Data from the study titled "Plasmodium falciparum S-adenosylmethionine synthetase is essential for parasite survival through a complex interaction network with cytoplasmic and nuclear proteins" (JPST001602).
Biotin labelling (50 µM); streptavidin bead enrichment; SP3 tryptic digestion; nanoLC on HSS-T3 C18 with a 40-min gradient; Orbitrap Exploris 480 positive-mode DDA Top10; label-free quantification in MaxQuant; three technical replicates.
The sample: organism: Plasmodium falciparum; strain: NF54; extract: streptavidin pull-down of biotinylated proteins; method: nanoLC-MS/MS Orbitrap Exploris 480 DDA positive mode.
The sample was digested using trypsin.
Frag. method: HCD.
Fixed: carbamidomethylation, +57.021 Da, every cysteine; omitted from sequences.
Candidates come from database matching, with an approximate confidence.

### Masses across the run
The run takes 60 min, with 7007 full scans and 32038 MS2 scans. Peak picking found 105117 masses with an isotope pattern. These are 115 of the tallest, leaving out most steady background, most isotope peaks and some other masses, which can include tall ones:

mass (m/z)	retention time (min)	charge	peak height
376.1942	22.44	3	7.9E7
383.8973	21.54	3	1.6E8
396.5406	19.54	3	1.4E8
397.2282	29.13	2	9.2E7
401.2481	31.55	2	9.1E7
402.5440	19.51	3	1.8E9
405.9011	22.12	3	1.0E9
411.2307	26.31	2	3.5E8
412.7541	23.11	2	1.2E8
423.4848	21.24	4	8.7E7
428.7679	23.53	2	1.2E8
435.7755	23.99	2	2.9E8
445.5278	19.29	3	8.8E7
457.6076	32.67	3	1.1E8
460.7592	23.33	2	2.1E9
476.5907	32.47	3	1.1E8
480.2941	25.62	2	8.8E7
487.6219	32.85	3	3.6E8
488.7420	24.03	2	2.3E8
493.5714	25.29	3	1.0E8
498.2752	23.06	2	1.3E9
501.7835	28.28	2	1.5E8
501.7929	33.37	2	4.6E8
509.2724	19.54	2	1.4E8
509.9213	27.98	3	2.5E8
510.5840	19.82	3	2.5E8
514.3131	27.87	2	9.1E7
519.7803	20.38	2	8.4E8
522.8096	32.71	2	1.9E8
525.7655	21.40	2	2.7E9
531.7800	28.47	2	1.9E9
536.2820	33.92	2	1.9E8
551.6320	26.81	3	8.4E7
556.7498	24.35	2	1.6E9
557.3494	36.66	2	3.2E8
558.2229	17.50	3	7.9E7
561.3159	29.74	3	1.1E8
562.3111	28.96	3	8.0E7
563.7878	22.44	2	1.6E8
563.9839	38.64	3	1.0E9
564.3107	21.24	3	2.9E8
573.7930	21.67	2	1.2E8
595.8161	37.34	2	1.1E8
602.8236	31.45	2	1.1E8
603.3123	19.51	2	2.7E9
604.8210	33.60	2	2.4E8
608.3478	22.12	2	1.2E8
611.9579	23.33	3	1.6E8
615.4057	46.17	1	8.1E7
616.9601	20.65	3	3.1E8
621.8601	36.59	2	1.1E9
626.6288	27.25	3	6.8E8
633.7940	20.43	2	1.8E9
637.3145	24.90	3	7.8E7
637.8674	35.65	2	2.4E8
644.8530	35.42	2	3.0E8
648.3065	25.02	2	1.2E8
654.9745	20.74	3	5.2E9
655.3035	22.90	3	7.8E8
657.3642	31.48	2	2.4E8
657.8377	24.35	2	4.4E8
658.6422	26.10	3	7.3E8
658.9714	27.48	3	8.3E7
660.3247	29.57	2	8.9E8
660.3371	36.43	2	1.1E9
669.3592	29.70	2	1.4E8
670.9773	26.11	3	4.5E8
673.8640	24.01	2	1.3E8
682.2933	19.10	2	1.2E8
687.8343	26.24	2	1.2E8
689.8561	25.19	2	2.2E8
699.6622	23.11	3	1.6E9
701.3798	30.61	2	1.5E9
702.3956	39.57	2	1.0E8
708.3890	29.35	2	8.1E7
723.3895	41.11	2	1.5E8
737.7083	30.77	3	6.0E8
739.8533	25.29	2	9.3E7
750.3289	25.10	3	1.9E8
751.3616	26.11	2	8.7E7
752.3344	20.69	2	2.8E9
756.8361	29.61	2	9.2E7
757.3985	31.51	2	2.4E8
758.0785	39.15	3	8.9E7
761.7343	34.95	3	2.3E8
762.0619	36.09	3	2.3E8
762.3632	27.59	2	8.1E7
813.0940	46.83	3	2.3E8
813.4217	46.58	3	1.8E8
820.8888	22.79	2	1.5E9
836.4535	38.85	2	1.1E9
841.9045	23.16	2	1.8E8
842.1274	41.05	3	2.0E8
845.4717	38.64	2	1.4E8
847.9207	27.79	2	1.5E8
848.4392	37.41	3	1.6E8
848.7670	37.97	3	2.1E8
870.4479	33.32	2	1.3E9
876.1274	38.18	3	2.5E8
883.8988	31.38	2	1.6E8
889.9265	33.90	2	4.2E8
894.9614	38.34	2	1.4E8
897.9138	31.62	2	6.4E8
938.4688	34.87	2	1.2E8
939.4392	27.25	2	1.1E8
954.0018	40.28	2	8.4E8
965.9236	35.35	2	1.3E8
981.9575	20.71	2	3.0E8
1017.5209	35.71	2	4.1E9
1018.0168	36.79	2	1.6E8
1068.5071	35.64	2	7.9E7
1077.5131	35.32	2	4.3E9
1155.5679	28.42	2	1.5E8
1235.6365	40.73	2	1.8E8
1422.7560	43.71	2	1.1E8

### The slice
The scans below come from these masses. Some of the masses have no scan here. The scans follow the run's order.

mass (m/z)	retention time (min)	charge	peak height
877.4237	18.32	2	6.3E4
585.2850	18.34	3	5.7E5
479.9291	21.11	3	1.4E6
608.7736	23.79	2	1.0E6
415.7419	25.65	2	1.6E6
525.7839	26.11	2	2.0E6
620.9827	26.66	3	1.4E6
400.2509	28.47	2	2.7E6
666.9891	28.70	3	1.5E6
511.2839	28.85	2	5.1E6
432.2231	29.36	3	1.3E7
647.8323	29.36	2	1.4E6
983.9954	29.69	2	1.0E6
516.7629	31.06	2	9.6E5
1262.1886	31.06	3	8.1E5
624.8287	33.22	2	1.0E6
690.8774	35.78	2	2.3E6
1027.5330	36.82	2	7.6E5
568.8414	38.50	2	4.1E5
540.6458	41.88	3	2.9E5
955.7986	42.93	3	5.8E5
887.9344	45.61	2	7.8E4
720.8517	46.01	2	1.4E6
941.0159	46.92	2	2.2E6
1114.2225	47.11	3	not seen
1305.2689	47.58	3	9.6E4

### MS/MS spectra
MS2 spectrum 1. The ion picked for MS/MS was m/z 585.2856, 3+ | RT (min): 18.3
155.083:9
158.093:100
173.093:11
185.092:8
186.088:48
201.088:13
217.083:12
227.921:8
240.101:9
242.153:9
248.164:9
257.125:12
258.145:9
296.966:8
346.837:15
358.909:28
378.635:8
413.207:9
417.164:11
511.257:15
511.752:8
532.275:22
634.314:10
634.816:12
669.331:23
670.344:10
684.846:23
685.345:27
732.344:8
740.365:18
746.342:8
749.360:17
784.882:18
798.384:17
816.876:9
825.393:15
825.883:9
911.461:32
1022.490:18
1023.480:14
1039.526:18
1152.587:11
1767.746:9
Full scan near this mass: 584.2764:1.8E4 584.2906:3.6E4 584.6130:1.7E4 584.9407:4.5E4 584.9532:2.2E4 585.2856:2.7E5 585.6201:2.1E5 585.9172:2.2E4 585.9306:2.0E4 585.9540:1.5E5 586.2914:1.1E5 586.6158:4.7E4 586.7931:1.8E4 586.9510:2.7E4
Suggested sequence: NAAETDIQLEHEQQK, 99%
Peak annotations:
158.093	a2
173.093	internal AE-CO
186.088	b2
201.088	internal AE
217.083	internal TD
240.101	b3-NH3
242.153	internal IQ
257.125	b3
258.145	y2-NH3
417.164	internal AETD
511.257	y8-H2O++
511.752	y8-NH3++
532.275	y4
634.314	y10++
634.816	y10++ M+1
669.331	y5
684.846	y11++
685.345	y11++ M+1
740.365	y12-H2O++
749.360	y12++
784.882	y13++
798.384	y6
911.461	y7
1022.490	y8-NH3
1039.526	y8
1152.587	y9

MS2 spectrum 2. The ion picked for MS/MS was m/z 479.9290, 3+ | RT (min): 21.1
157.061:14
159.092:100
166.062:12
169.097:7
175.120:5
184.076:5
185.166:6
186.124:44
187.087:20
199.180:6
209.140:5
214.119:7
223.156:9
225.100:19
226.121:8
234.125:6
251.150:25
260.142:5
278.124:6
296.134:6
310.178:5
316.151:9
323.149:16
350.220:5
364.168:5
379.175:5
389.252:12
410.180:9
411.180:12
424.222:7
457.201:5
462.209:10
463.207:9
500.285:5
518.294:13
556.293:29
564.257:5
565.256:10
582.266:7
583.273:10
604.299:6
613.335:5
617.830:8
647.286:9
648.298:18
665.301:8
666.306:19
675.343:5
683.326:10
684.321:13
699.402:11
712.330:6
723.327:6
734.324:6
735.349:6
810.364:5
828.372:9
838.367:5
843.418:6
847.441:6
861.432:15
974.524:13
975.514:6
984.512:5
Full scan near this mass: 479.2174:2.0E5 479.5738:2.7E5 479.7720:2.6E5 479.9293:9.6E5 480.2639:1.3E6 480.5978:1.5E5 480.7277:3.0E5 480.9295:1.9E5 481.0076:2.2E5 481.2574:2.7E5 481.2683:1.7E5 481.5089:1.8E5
Suggested sequence: NVIHIDDIENKK, 99%
Peak annotations:
186.124	a2
214.119	b2
310.178	b3-NH3
350.220	internal VIH
389.252	y3
500.285	y4-H2O
518.294	y4
556.293	y9++
675.343	b6-NH3
843.418	y7-H2O
861.432	y7
974.524	y8

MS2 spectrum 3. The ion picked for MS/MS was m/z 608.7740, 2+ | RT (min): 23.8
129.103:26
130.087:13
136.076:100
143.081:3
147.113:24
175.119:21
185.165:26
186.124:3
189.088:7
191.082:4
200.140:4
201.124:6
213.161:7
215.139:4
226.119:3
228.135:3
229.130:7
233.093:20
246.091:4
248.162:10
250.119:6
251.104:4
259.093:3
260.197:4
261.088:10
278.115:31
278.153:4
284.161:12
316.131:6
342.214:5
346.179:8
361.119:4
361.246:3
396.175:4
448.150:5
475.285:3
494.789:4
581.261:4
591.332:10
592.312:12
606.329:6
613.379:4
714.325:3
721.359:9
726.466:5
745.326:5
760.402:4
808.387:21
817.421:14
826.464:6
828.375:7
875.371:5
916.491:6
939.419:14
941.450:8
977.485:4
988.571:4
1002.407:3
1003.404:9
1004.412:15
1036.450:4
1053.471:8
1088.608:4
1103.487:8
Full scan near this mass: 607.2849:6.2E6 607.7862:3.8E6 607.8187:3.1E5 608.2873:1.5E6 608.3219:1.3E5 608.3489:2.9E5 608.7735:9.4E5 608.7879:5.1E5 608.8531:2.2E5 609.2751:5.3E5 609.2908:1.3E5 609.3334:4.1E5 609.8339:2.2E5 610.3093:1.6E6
Suggested sequence: YNMSDMNITK, 99%
Peak annotations:
129.103	y1-H2O
130.087	y1-NH3
136.076	imm. Y
147.113	y1
200.140	internal NI-CO
215.139	internal IT
228.135	internal NI
246.091	internal NM
248.162	y2
250.119	a2
261.088	b2-NH3
278.115	b2
361.119	internal DMN
361.246	y3
448.150	internal NMSD
475.285	y4
606.329	y5
721.359	y6
808.387	y7
939.419	y8
1036.450	y9-NH3
1053.471	y9

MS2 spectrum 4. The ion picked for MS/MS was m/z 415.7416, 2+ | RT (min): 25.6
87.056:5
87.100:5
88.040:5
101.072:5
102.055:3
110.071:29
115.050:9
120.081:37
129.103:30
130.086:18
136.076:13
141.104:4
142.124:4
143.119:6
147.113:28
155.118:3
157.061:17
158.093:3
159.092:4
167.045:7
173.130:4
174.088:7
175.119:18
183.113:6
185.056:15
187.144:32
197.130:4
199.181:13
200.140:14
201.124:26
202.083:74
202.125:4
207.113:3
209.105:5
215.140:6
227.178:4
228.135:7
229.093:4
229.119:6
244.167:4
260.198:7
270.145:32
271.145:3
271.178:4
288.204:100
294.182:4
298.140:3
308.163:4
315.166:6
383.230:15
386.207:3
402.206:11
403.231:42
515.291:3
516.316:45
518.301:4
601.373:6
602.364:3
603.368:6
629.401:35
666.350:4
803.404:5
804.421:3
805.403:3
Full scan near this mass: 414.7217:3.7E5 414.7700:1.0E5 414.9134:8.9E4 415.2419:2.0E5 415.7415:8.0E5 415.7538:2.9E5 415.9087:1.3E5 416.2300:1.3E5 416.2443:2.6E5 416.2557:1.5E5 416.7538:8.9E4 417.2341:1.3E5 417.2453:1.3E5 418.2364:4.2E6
Suggested sequence: SNIIDLR, 99%
Peak annotations:
87.056	imm. N
88.040	imm. D
158.093	y1-NH3
174.088	a2
175.119	y1
185.056	b2-NH3
199.181	internal II-CO
200.140	internal NI-CO
201.124	internal ID-CO
202.083	b2
202.125	internal ID-CO M+1
227.178	internal II
228.135	internal NI
229.119	internal ID
271.178	y2-NH3
288.204	y2
298.140	b3-NH3
315.166	b3
386.207	y3-NH3
403.231	y3
516.316	y4
629.401	y5

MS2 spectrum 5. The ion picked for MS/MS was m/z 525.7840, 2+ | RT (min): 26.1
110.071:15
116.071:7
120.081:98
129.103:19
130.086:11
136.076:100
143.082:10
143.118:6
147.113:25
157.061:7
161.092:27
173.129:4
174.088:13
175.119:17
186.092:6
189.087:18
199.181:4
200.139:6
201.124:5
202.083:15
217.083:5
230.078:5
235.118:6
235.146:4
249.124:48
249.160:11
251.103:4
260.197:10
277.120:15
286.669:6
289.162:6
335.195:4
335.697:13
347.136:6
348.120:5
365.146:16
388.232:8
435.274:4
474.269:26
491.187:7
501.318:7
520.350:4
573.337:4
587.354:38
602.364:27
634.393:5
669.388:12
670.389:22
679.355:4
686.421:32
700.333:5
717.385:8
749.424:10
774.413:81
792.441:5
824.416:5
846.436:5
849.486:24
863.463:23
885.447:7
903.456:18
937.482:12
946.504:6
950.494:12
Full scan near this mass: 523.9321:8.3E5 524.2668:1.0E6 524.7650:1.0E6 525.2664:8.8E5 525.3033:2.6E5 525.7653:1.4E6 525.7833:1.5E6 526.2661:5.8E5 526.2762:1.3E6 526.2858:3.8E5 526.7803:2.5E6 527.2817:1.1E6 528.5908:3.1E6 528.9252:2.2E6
Suggested sequence: NSYVIGLER, 99%
Peak annotations:
136.076	imm. Y
174.088	a2
175.119	y1
202.083	b2
347.136	b3-H2O
348.120	b3-NH3
365.146	b3
474.269	y4
587.354	y5
686.421	y6
849.486	y7
Another precursor seems to contribute: FEGDTLVNR (2+, m/z 525.77): b2 277.120, y2 289.162, y3 388.232, y4 501.318, y5 602.364, y7 774.413, y8 903.456

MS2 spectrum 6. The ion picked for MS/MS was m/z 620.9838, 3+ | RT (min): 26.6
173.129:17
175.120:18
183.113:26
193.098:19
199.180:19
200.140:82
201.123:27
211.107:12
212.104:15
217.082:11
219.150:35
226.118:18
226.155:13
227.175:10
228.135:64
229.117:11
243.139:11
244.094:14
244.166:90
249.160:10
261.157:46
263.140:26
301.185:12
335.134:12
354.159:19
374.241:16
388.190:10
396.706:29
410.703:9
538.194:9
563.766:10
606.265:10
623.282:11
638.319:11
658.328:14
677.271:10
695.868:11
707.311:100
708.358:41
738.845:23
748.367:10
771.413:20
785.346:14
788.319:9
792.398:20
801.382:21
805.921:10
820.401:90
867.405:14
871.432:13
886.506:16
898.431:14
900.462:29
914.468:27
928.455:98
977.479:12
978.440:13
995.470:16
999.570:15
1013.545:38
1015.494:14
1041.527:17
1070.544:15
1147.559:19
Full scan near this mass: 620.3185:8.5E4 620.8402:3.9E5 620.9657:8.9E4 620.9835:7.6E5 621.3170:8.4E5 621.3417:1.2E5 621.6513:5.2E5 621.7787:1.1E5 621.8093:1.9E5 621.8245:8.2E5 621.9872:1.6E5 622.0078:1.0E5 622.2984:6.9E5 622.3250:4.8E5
Suggested sequence: TPDHAANIIGYGNYINK, 90%
Peak annotations:
261.157	y2
335.134	internal YGN
354.159	b7++
374.241	y3
410.703	b8++
606.265	internal PDHAAN
707.311	b7
708.358	y6
792.398	a8
820.401	b8
871.432	y7
928.455	y8
1041.527	y9

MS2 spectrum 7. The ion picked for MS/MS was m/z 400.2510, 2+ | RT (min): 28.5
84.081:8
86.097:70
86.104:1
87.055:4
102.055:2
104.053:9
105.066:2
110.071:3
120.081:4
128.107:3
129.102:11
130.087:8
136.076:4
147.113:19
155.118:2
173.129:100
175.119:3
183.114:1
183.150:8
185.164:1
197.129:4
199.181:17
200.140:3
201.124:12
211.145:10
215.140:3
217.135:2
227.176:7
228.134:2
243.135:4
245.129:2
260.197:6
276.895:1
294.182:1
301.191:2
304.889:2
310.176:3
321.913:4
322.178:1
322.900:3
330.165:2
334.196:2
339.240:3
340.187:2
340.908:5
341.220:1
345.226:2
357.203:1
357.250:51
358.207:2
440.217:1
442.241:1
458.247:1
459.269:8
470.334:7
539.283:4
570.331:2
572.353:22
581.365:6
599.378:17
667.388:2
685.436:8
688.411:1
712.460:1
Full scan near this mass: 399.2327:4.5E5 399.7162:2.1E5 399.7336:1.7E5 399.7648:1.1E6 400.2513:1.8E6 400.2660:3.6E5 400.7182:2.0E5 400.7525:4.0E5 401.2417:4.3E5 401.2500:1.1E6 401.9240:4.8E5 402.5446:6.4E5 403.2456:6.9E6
Suggested sequence: SIEIPLK, 99%
Peak annotations:
84.081	imm. K-NH3
86.097	imm. L/I
102.055	imm. E
129.102	y1-H2O
130.087	y1-NH3
147.113	y1
173.129	a2
183.114	b2-H2O
183.150	internal IP-CO
201.124	b2
211.145	internal IP
215.140	internal IE-CO
243.135	internal IE
260.197	y2
322.178	internal EIP-H2O
330.165	b3
339.240	y3-H2O
340.187	internal EIP
357.250	y3
470.334	y4
581.365	y5-H2O
599.378	y5
712.460	y6

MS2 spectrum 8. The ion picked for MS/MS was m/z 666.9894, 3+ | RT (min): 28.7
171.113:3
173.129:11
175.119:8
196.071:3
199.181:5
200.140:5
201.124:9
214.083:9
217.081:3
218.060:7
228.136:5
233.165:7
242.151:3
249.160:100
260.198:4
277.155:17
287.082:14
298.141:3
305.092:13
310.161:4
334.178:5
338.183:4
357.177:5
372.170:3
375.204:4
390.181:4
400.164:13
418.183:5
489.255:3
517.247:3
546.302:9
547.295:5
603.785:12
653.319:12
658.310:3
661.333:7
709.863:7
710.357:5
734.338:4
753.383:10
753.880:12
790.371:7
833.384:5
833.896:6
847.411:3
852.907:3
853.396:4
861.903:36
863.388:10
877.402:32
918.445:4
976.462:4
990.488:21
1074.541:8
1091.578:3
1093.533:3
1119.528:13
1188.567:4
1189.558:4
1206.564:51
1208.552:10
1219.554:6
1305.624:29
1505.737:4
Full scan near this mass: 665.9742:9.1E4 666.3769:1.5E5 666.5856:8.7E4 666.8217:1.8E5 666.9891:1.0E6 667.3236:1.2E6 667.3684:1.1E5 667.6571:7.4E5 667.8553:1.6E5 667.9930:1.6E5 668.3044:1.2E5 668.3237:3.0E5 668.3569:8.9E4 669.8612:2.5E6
Suggested sequence: YIGCSIVSEISEDKNER, 99%
Peak annotations:
171.113	internal IG
173.129	internal SI-CO
175.119	y1
201.124	internal SI
217.081	internal SE
218.060	internal GC
249.160	a2
277.155	b2
287.082	internal GCS-H2O
305.092	internal GCS
334.178	b3
546.302	y4
603.785	y10++
653.319	y11++
661.333	y5
709.863	y12++
753.383	y13++
753.880	y13++ M+1
790.371	y6
833.384	y14++
852.907	y15-H2O++
853.396	y15-NH3++
861.903	y15++
877.402	y7
918.445	y16++
990.488	y8
1119.528	y9
1206.564	y10
1305.624	y11
1505.737	y13

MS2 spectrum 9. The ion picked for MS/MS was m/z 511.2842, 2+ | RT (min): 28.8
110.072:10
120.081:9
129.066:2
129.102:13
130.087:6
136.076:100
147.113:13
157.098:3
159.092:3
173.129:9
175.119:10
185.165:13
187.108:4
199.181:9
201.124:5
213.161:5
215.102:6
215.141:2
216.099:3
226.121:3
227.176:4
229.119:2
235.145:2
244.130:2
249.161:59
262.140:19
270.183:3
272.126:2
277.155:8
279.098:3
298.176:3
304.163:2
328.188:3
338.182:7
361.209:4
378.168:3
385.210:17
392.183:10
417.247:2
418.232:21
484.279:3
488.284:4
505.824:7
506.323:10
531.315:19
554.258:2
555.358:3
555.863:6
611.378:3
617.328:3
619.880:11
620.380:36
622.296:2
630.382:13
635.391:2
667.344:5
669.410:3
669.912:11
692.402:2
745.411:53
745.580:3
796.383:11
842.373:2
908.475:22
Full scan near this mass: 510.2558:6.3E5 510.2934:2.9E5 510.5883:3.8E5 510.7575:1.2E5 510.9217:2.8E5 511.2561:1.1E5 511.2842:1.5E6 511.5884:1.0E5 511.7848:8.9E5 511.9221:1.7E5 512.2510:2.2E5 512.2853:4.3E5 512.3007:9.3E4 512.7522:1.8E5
Suggested sequence: LYDVLGVDK, 99%
Peak annotations:
129.102	y1-H2O
130.087	y1-NH3
136.076	imm. Y
147.113	y1
157.098	internal GV
185.165	internal VL-CO
187.108	internal DV-CO
213.161	internal VL
215.102	internal DV
244.130	y2-H2O
249.161	a2
262.140	y2
270.183	internal VLG
272.126	internal GVD
277.155	b2
279.098	internal YD
328.188	internal DVL
361.209	y3
378.168	internal YDV
385.210	internal DVLG
392.183	b3
418.232	y4
531.315	y5
630.382	y6
745.411	y7
908.475	y8

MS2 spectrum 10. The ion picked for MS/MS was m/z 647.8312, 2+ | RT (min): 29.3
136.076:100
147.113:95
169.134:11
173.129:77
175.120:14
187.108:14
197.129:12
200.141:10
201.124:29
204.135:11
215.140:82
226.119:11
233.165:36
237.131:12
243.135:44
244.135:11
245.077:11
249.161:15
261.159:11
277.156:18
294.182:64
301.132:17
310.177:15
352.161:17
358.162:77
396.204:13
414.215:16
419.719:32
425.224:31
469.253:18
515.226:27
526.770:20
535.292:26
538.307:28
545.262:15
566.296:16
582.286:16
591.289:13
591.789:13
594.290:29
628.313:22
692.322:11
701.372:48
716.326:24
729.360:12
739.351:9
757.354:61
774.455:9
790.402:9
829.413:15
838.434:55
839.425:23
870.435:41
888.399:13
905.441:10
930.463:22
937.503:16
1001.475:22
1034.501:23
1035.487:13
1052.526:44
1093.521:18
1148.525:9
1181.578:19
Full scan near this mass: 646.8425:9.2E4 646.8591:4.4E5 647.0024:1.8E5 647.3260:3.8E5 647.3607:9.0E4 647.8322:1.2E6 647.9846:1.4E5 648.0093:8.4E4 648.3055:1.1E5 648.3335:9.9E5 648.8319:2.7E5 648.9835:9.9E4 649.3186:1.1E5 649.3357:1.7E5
Suggested sequence: LEDVHYIMFK, 99%
Peak annotations:
136.076	imm. Y
147.113	y1
215.140	a2
243.135	b2
245.077	internal ED
277.156	y2-NH3
294.182	y2
301.132	internal HY
352.161	internal DVH
358.162	b3
414.215	internal HYI
419.719	y6++
425.224	y3
469.253	y7++
515.226	internal DVHY
526.770	y8++
538.307	y4
566.296	a5
582.286	y9-H2O++
591.289	y9++
591.789	y9++ M+1
594.290	b5
701.372	y5
729.360	a6
739.351	b6-H2O
757.354	b6
838.434	y6
870.435	b7
937.503	y7
1001.475	b8
1052.526	y8
1181.578	y9

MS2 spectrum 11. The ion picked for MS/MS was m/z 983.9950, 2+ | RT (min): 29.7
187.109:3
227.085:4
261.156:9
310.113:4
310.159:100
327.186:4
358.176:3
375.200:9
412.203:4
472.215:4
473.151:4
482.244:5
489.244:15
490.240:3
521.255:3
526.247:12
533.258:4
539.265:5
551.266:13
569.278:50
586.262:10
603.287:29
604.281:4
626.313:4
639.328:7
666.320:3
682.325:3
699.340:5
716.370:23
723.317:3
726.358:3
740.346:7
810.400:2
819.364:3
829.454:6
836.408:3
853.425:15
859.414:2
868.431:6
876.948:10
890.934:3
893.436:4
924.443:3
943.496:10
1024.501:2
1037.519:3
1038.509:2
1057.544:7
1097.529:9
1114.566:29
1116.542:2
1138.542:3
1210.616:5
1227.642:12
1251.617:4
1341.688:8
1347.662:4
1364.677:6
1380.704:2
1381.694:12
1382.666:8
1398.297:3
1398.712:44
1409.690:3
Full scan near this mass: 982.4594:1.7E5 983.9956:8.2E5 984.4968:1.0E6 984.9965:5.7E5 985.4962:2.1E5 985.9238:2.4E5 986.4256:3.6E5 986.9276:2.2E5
Suggested sequence: DVK(bio)GNLGNNILNNNNK, 90%
Peak annotations:
187.109	a2
261.156	y2
358.176	y3-NH3
375.200	y3
412.203	internal K(bio)G
472.215	y4-NH3
489.244	y4
526.247	internal K(bio)GN
551.266	b3-H2O
569.278	b3
586.262	y5-NH3
603.287	y5
626.313	b10++
639.328	internal K(bio)GNL
699.340	y6-NH3
716.370	y6
723.317	b5-NH3
740.346	b5
829.454	y7
836.408	b6-NH3
853.425	b6
868.431	y14-NH3++
876.948	y14++
943.496	y8
1024.501	b8
1057.544	y9
1097.529	y10-NH3
1114.566	y10
1138.542	b9
1210.616	y11-NH3
1227.642	y11
1251.617	b10
1341.688	y12
1347.662	b11-NH3
1381.694	y13-NH3
1398.712	y13

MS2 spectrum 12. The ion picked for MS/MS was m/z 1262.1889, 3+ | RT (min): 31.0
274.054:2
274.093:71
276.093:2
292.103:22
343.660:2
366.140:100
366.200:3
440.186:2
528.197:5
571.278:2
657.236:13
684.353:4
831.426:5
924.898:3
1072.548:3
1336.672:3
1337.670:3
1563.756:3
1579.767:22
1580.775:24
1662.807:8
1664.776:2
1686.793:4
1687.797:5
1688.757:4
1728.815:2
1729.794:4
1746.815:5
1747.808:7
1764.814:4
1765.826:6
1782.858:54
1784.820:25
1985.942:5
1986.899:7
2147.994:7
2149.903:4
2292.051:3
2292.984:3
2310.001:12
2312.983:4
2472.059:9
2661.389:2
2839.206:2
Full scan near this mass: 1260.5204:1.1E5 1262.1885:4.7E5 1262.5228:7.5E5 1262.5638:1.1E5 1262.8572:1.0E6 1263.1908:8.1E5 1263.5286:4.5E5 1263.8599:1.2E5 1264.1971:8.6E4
Suggested sequence: none found

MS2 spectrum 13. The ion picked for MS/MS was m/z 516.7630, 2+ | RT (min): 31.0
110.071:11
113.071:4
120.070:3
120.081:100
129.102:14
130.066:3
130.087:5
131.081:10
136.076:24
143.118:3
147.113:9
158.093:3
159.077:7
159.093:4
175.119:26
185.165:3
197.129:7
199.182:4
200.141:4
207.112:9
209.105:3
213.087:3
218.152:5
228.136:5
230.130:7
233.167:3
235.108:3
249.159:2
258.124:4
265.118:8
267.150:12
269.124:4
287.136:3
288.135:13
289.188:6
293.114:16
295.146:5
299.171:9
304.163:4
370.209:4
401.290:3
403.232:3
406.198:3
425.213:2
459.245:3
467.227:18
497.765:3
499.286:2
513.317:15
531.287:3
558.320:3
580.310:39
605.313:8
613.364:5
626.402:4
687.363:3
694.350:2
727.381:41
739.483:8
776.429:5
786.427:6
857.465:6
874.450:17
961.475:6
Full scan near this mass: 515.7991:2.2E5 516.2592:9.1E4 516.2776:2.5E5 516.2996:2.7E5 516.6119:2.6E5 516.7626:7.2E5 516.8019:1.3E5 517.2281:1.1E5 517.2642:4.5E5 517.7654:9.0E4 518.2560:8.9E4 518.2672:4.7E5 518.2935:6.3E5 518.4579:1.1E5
Suggested sequence: ASFFLYER, 99%
Peak annotations:
120.081	imm. F
131.081	a2
136.076	imm. Y
158.093	y1-NH3
159.077	b2
175.119	y1
207.112	internal SF-CO
235.108	internal SF
265.118	internal YE-CO
267.150	internal FF-CO
287.136	y2-NH3
288.135	b3-H2O
293.114	internal YE
295.146	internal FF
304.163	y2
406.198	internal LYE
467.227	y3
580.310	y4
727.381	y5
874.450	y6
961.475	y7

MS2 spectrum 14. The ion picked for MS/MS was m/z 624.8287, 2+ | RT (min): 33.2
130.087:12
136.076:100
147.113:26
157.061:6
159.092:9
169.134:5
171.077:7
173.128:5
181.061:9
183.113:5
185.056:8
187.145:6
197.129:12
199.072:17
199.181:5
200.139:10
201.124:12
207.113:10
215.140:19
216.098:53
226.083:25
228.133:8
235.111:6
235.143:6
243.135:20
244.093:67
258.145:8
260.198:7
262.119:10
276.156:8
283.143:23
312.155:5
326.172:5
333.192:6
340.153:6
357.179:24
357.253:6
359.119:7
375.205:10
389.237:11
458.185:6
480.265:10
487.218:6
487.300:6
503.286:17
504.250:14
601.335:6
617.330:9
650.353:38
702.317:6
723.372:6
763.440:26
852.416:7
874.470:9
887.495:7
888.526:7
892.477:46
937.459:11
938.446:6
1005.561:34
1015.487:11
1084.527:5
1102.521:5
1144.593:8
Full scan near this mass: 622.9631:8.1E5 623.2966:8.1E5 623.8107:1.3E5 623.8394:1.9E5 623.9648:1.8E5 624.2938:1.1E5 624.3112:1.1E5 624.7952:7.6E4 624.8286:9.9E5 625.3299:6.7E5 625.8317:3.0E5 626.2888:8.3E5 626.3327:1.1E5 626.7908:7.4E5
Suggested sequence: NEIEIFNLEK, 99%
Peak annotations:
130.087	y1-NH3
147.113	y1
200.139	internal NL-CO
215.140	internal EI-CO
216.098	a2
226.083	b2-H2O
228.133	internal NL
243.135	internal EI
244.093	b2
258.145	y2-H2O
262.119	internal FN
276.156	y2
340.153	b3-NH3
357.179	b3
375.205	internal IFN
389.237	y3
503.286	y4
504.250	internal EIFN
650.353	y5
763.440	y6
874.470	y7-H2O
892.477	y7
1005.561	y8
1084.527	b9-H2O

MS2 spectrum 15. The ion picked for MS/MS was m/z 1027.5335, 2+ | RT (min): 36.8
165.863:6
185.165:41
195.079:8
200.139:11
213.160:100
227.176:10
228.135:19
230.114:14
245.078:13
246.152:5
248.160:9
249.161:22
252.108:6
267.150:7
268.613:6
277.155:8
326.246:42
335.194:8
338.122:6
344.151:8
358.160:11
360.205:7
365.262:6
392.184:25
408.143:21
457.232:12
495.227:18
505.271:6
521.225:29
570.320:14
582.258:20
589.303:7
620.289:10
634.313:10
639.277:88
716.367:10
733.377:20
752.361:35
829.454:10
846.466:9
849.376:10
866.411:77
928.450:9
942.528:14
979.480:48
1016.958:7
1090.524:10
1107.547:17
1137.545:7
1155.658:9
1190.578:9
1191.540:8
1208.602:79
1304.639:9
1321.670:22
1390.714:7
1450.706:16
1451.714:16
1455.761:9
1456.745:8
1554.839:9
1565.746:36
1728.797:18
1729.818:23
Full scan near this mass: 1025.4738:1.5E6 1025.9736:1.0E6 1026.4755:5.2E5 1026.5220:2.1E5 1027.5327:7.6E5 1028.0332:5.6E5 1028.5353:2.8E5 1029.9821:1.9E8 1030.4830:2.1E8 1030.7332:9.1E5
Suggested sequence: VLLYDEITQINIGSCSTK, 99%
Peak annotations:
185.165	a2
200.139	internal IN-CO
213.160	b2
227.176	internal LL
228.135	internal IN
230.114	internal TQ
245.078	internal DE
248.160	y2
249.161	internal LY-CO
277.155	internal LY
326.246	b3
335.194	y3
358.160	internal DEI
392.184	internal LYD
408.143	internal YDE
495.227	y4
521.225	internal LYDE
582.258	y5
639.277	y6
733.377	b6
752.361	y7
846.466	b7
849.376	y8-NH3
866.411	y8
979.480	y9
1090.524	y10-NH3
1107.547	y10
1190.578	y11-H2O
1208.602	y11
1304.639	y12-NH3
1321.670	y12
1450.706	y13
1451.714	y13 M+1
1455.761	b13-NH3
1565.746	y14
1728.797	y15

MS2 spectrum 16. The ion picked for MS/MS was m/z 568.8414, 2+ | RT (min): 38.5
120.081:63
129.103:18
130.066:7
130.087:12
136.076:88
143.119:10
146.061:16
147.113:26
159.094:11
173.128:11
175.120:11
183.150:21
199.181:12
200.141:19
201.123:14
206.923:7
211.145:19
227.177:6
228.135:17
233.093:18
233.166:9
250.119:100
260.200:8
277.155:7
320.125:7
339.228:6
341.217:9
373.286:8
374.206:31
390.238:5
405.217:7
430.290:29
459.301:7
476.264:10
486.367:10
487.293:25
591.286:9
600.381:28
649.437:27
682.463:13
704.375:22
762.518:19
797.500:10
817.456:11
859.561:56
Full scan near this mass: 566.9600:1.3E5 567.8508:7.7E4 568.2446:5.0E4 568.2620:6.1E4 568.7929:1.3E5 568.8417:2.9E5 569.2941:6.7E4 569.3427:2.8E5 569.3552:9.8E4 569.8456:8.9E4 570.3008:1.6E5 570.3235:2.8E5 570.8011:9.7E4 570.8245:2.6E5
Suggested sequence: NYPLYLLIK, 99%
Peak annotations:
129.103	y1-H2O
130.087	y1-NH3
136.076	imm. Y
147.113	y1
183.150	internal PL-CO
199.181	internal LL-CO
211.145	internal PL
227.177	internal LL
250.119	a2
260.200	y2
277.155	internal LY
373.286	y3
430.290	y7++
486.367	y4
487.293	internal PLYL
600.381	internal PLYLL
649.437	y5
762.518	y6
859.561	y7

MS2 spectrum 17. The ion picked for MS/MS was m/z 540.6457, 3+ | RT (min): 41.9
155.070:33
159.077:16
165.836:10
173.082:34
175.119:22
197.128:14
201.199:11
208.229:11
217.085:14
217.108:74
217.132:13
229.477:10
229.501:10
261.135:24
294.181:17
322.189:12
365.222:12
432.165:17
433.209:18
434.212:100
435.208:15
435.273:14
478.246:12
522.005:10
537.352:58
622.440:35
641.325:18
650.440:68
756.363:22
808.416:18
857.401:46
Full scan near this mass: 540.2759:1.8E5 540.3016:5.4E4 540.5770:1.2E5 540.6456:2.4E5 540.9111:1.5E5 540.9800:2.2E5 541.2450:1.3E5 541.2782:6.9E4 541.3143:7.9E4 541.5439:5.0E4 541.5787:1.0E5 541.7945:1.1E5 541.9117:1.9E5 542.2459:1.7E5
Suggested sequence: RPLIGLLTDFEAFK, 99%
Peak annotations:
175.119	b3-H2O++
294.181	y2
365.222	y3
537.352	b5
622.440	a6
641.325	y5
650.440	b6
756.363	y6
857.401	y7

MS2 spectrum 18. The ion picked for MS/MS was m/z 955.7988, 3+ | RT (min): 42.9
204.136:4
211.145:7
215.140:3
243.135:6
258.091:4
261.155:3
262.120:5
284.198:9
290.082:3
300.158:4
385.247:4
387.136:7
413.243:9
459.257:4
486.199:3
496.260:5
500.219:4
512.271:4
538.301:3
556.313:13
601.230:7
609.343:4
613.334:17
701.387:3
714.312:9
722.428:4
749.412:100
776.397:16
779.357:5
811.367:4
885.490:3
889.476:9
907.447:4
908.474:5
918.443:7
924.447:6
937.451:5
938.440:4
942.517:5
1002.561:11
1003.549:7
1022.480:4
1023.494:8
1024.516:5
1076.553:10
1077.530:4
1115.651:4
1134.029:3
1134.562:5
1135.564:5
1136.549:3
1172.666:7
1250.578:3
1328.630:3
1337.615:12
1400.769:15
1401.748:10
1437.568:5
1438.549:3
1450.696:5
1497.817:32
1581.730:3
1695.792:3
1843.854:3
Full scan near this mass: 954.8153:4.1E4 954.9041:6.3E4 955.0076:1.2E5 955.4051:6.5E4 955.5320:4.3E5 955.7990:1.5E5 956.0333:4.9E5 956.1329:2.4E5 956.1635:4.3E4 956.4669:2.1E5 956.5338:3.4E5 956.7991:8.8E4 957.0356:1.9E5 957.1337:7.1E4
Suggested sequence: LPCEVDPLVFNMISDIDKSENSTNK, 99%
Peak annotations:
211.145	b2
261.155	y2
500.219	b4
714.312	b6
779.357	y7
811.367	b7
907.447	y8
924.447	b8
1022.480	y9
1076.553	y19++
1134.029	y20++
1135.564	y10
1250.578	y11
1337.615	y12
1450.696	y13
1581.730	y14
1695.792	y15
Another precursor seems to contribute: IGIEPPMGILIYGPPGTGK (2+, m/z 955.53): y2 204.136, b3 284.198, b4 413.243, y5 459.257, y7 613.334, y8 776.397, y9 889.476, y10 1002.561, y11 1115.651, y12 1172.666, y14 1400.769, y15 1497.817

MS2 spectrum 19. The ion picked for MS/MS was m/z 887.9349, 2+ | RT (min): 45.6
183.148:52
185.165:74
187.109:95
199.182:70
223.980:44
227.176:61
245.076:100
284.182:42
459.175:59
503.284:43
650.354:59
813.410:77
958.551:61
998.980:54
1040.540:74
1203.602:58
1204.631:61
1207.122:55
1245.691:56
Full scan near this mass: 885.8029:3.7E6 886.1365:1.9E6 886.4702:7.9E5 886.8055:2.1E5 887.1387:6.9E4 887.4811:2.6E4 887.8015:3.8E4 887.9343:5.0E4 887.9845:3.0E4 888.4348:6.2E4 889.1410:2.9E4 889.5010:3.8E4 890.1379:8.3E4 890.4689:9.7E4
Suggested sequence: DVDELYNIYDQLFK, 90%
Peak annotations:
187.109	a2
459.175	b4
650.354	y5
813.410	y6
1040.540	y8
1203.602	y9

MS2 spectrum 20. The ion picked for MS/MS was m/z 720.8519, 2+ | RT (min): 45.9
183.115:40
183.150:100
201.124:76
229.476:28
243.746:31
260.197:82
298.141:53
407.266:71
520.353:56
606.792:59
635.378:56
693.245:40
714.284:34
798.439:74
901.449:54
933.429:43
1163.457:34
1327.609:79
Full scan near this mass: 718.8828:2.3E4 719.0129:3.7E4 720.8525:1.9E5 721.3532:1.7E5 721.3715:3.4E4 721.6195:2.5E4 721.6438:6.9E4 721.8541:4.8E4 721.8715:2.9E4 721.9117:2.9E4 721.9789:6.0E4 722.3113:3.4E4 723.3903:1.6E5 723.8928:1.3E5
Suggested sequence: unassigned

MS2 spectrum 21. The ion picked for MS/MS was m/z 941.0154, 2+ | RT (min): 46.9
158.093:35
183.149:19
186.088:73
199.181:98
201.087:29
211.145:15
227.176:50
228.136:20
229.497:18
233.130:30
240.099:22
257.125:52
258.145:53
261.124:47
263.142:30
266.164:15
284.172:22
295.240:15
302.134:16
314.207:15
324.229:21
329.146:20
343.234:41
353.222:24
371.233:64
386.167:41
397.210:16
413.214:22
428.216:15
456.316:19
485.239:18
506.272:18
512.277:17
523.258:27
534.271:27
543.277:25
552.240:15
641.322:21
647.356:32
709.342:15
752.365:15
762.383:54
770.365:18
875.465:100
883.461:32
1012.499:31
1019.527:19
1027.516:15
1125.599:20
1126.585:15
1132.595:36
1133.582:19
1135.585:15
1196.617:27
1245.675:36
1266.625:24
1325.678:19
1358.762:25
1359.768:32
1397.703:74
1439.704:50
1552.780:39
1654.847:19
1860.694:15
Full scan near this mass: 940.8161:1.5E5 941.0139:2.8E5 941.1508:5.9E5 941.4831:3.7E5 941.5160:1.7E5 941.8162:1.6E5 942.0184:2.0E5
Suggested sequence: IISGLPIDAHIDLPYMI, 98%
Peak annotations:
199.181	a2
227.176	b2
258.145	internal ISG
263.142	y2
314.207	b3
324.229	internal LPI
343.234	a4
353.222	b4-H2O
371.233	b4
397.210	internal PIDA
523.258	y4
534.271	internal PIDAH
875.465	b16++
1245.675	b12
1358.762	b13
1359.768	b13 M+1
1397.703	y12
1654.847	y15

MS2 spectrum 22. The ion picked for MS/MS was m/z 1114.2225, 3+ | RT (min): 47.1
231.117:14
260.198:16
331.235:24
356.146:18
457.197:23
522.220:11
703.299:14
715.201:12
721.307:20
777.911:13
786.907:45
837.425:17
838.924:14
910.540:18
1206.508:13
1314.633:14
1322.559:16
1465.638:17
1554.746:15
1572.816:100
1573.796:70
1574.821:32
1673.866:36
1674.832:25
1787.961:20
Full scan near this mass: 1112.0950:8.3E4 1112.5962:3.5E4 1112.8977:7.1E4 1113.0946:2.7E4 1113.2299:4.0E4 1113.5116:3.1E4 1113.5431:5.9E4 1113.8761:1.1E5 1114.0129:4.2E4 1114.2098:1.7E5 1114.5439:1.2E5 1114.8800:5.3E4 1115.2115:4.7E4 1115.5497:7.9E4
Suggested sequence: MVPEETTYWDSNVITPGTEFMHELSIALK picked at isotope +2, 60%
Peak annotations:
231.117	b2
260.198	y2
331.235	y3
356.146	internal PEE
457.197	internal PEET
721.307	internal PEETTY
777.911	y14-H2O++
786.907	y14++
837.425	y15++
910.540	y8
1554.746	y27++
1572.816	y14
1673.866	y15

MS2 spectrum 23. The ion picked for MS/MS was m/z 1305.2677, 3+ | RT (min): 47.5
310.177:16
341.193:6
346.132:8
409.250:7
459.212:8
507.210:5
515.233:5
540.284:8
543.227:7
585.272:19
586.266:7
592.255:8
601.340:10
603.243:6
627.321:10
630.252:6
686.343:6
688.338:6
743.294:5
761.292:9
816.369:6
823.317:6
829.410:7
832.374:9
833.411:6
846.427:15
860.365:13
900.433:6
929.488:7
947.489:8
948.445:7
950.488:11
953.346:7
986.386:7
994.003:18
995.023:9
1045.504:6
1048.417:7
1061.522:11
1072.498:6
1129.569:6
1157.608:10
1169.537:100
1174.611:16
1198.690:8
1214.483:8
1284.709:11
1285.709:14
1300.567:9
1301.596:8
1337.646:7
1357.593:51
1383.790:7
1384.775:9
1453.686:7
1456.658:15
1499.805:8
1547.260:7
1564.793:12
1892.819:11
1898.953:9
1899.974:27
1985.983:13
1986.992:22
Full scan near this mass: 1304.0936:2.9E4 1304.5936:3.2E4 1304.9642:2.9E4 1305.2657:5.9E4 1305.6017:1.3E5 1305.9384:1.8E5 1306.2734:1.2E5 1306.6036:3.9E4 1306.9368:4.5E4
Suggested sequence: LLDYNNITNIYNITDEIGCSMVGMPGDCLSMVYK, 90%
Peak annotations:
310.177	y2
409.250	y3
459.212	internal ITDE
540.284	y4
543.227	internal PGDCL
585.272	y10++
627.321	y5
630.252	internal PGDCLS
829.410	b7-NH3
846.427	b7
900.433	y7
929.488	b8-H2O
947.489	b8
1061.522	b9
1072.498	y9
1169.537	y10
1174.611	b10
1300.567	y11
1357.593	y12
1456.658	y13
1564.793	b13

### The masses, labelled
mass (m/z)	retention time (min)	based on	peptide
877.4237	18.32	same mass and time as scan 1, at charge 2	NAAETDIQLEHEQQK
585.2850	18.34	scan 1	NAAETDIQLEHEQQK
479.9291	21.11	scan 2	NVIHIDDIENKK
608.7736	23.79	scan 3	YNMSDMNITK
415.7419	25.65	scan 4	SNIIDLR
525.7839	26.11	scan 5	NSYVIGLER
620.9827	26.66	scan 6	TPDHAANIIGYGNYINK
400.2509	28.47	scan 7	SIEIPLK
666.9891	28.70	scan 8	YIGCSIVSEISEDKNER
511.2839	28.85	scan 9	LYDVLGVDK
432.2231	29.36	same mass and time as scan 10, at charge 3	LEDVHYIMFK
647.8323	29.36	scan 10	LEDVHYIMFK
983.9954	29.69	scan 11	DVK(bio)GNLGNNILNNNNK
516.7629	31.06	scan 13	ASFFLYER
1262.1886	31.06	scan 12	unlabelled
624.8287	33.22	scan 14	NEIEIFNLEK
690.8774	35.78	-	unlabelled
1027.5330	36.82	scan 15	VLLYDEITQINIGSCSTK
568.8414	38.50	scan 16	NYPLYLLIK
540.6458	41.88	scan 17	RPLIGLLTDFEAFK
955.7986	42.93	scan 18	LPCEVDPLVFNMISDIDKSENSTNK
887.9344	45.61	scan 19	DVDELYNIYDQLFK
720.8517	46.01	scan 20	unlabelled
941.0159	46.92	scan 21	IISGLPIDAHIDLPYMI
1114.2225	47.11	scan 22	MVPEETTYWDSNVITPGTEFMHELSIALK picked at isotope +2 (uncertain)
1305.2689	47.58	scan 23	LLDYNNITNIYNITDEIGCSMVGMPGDCLSMVYK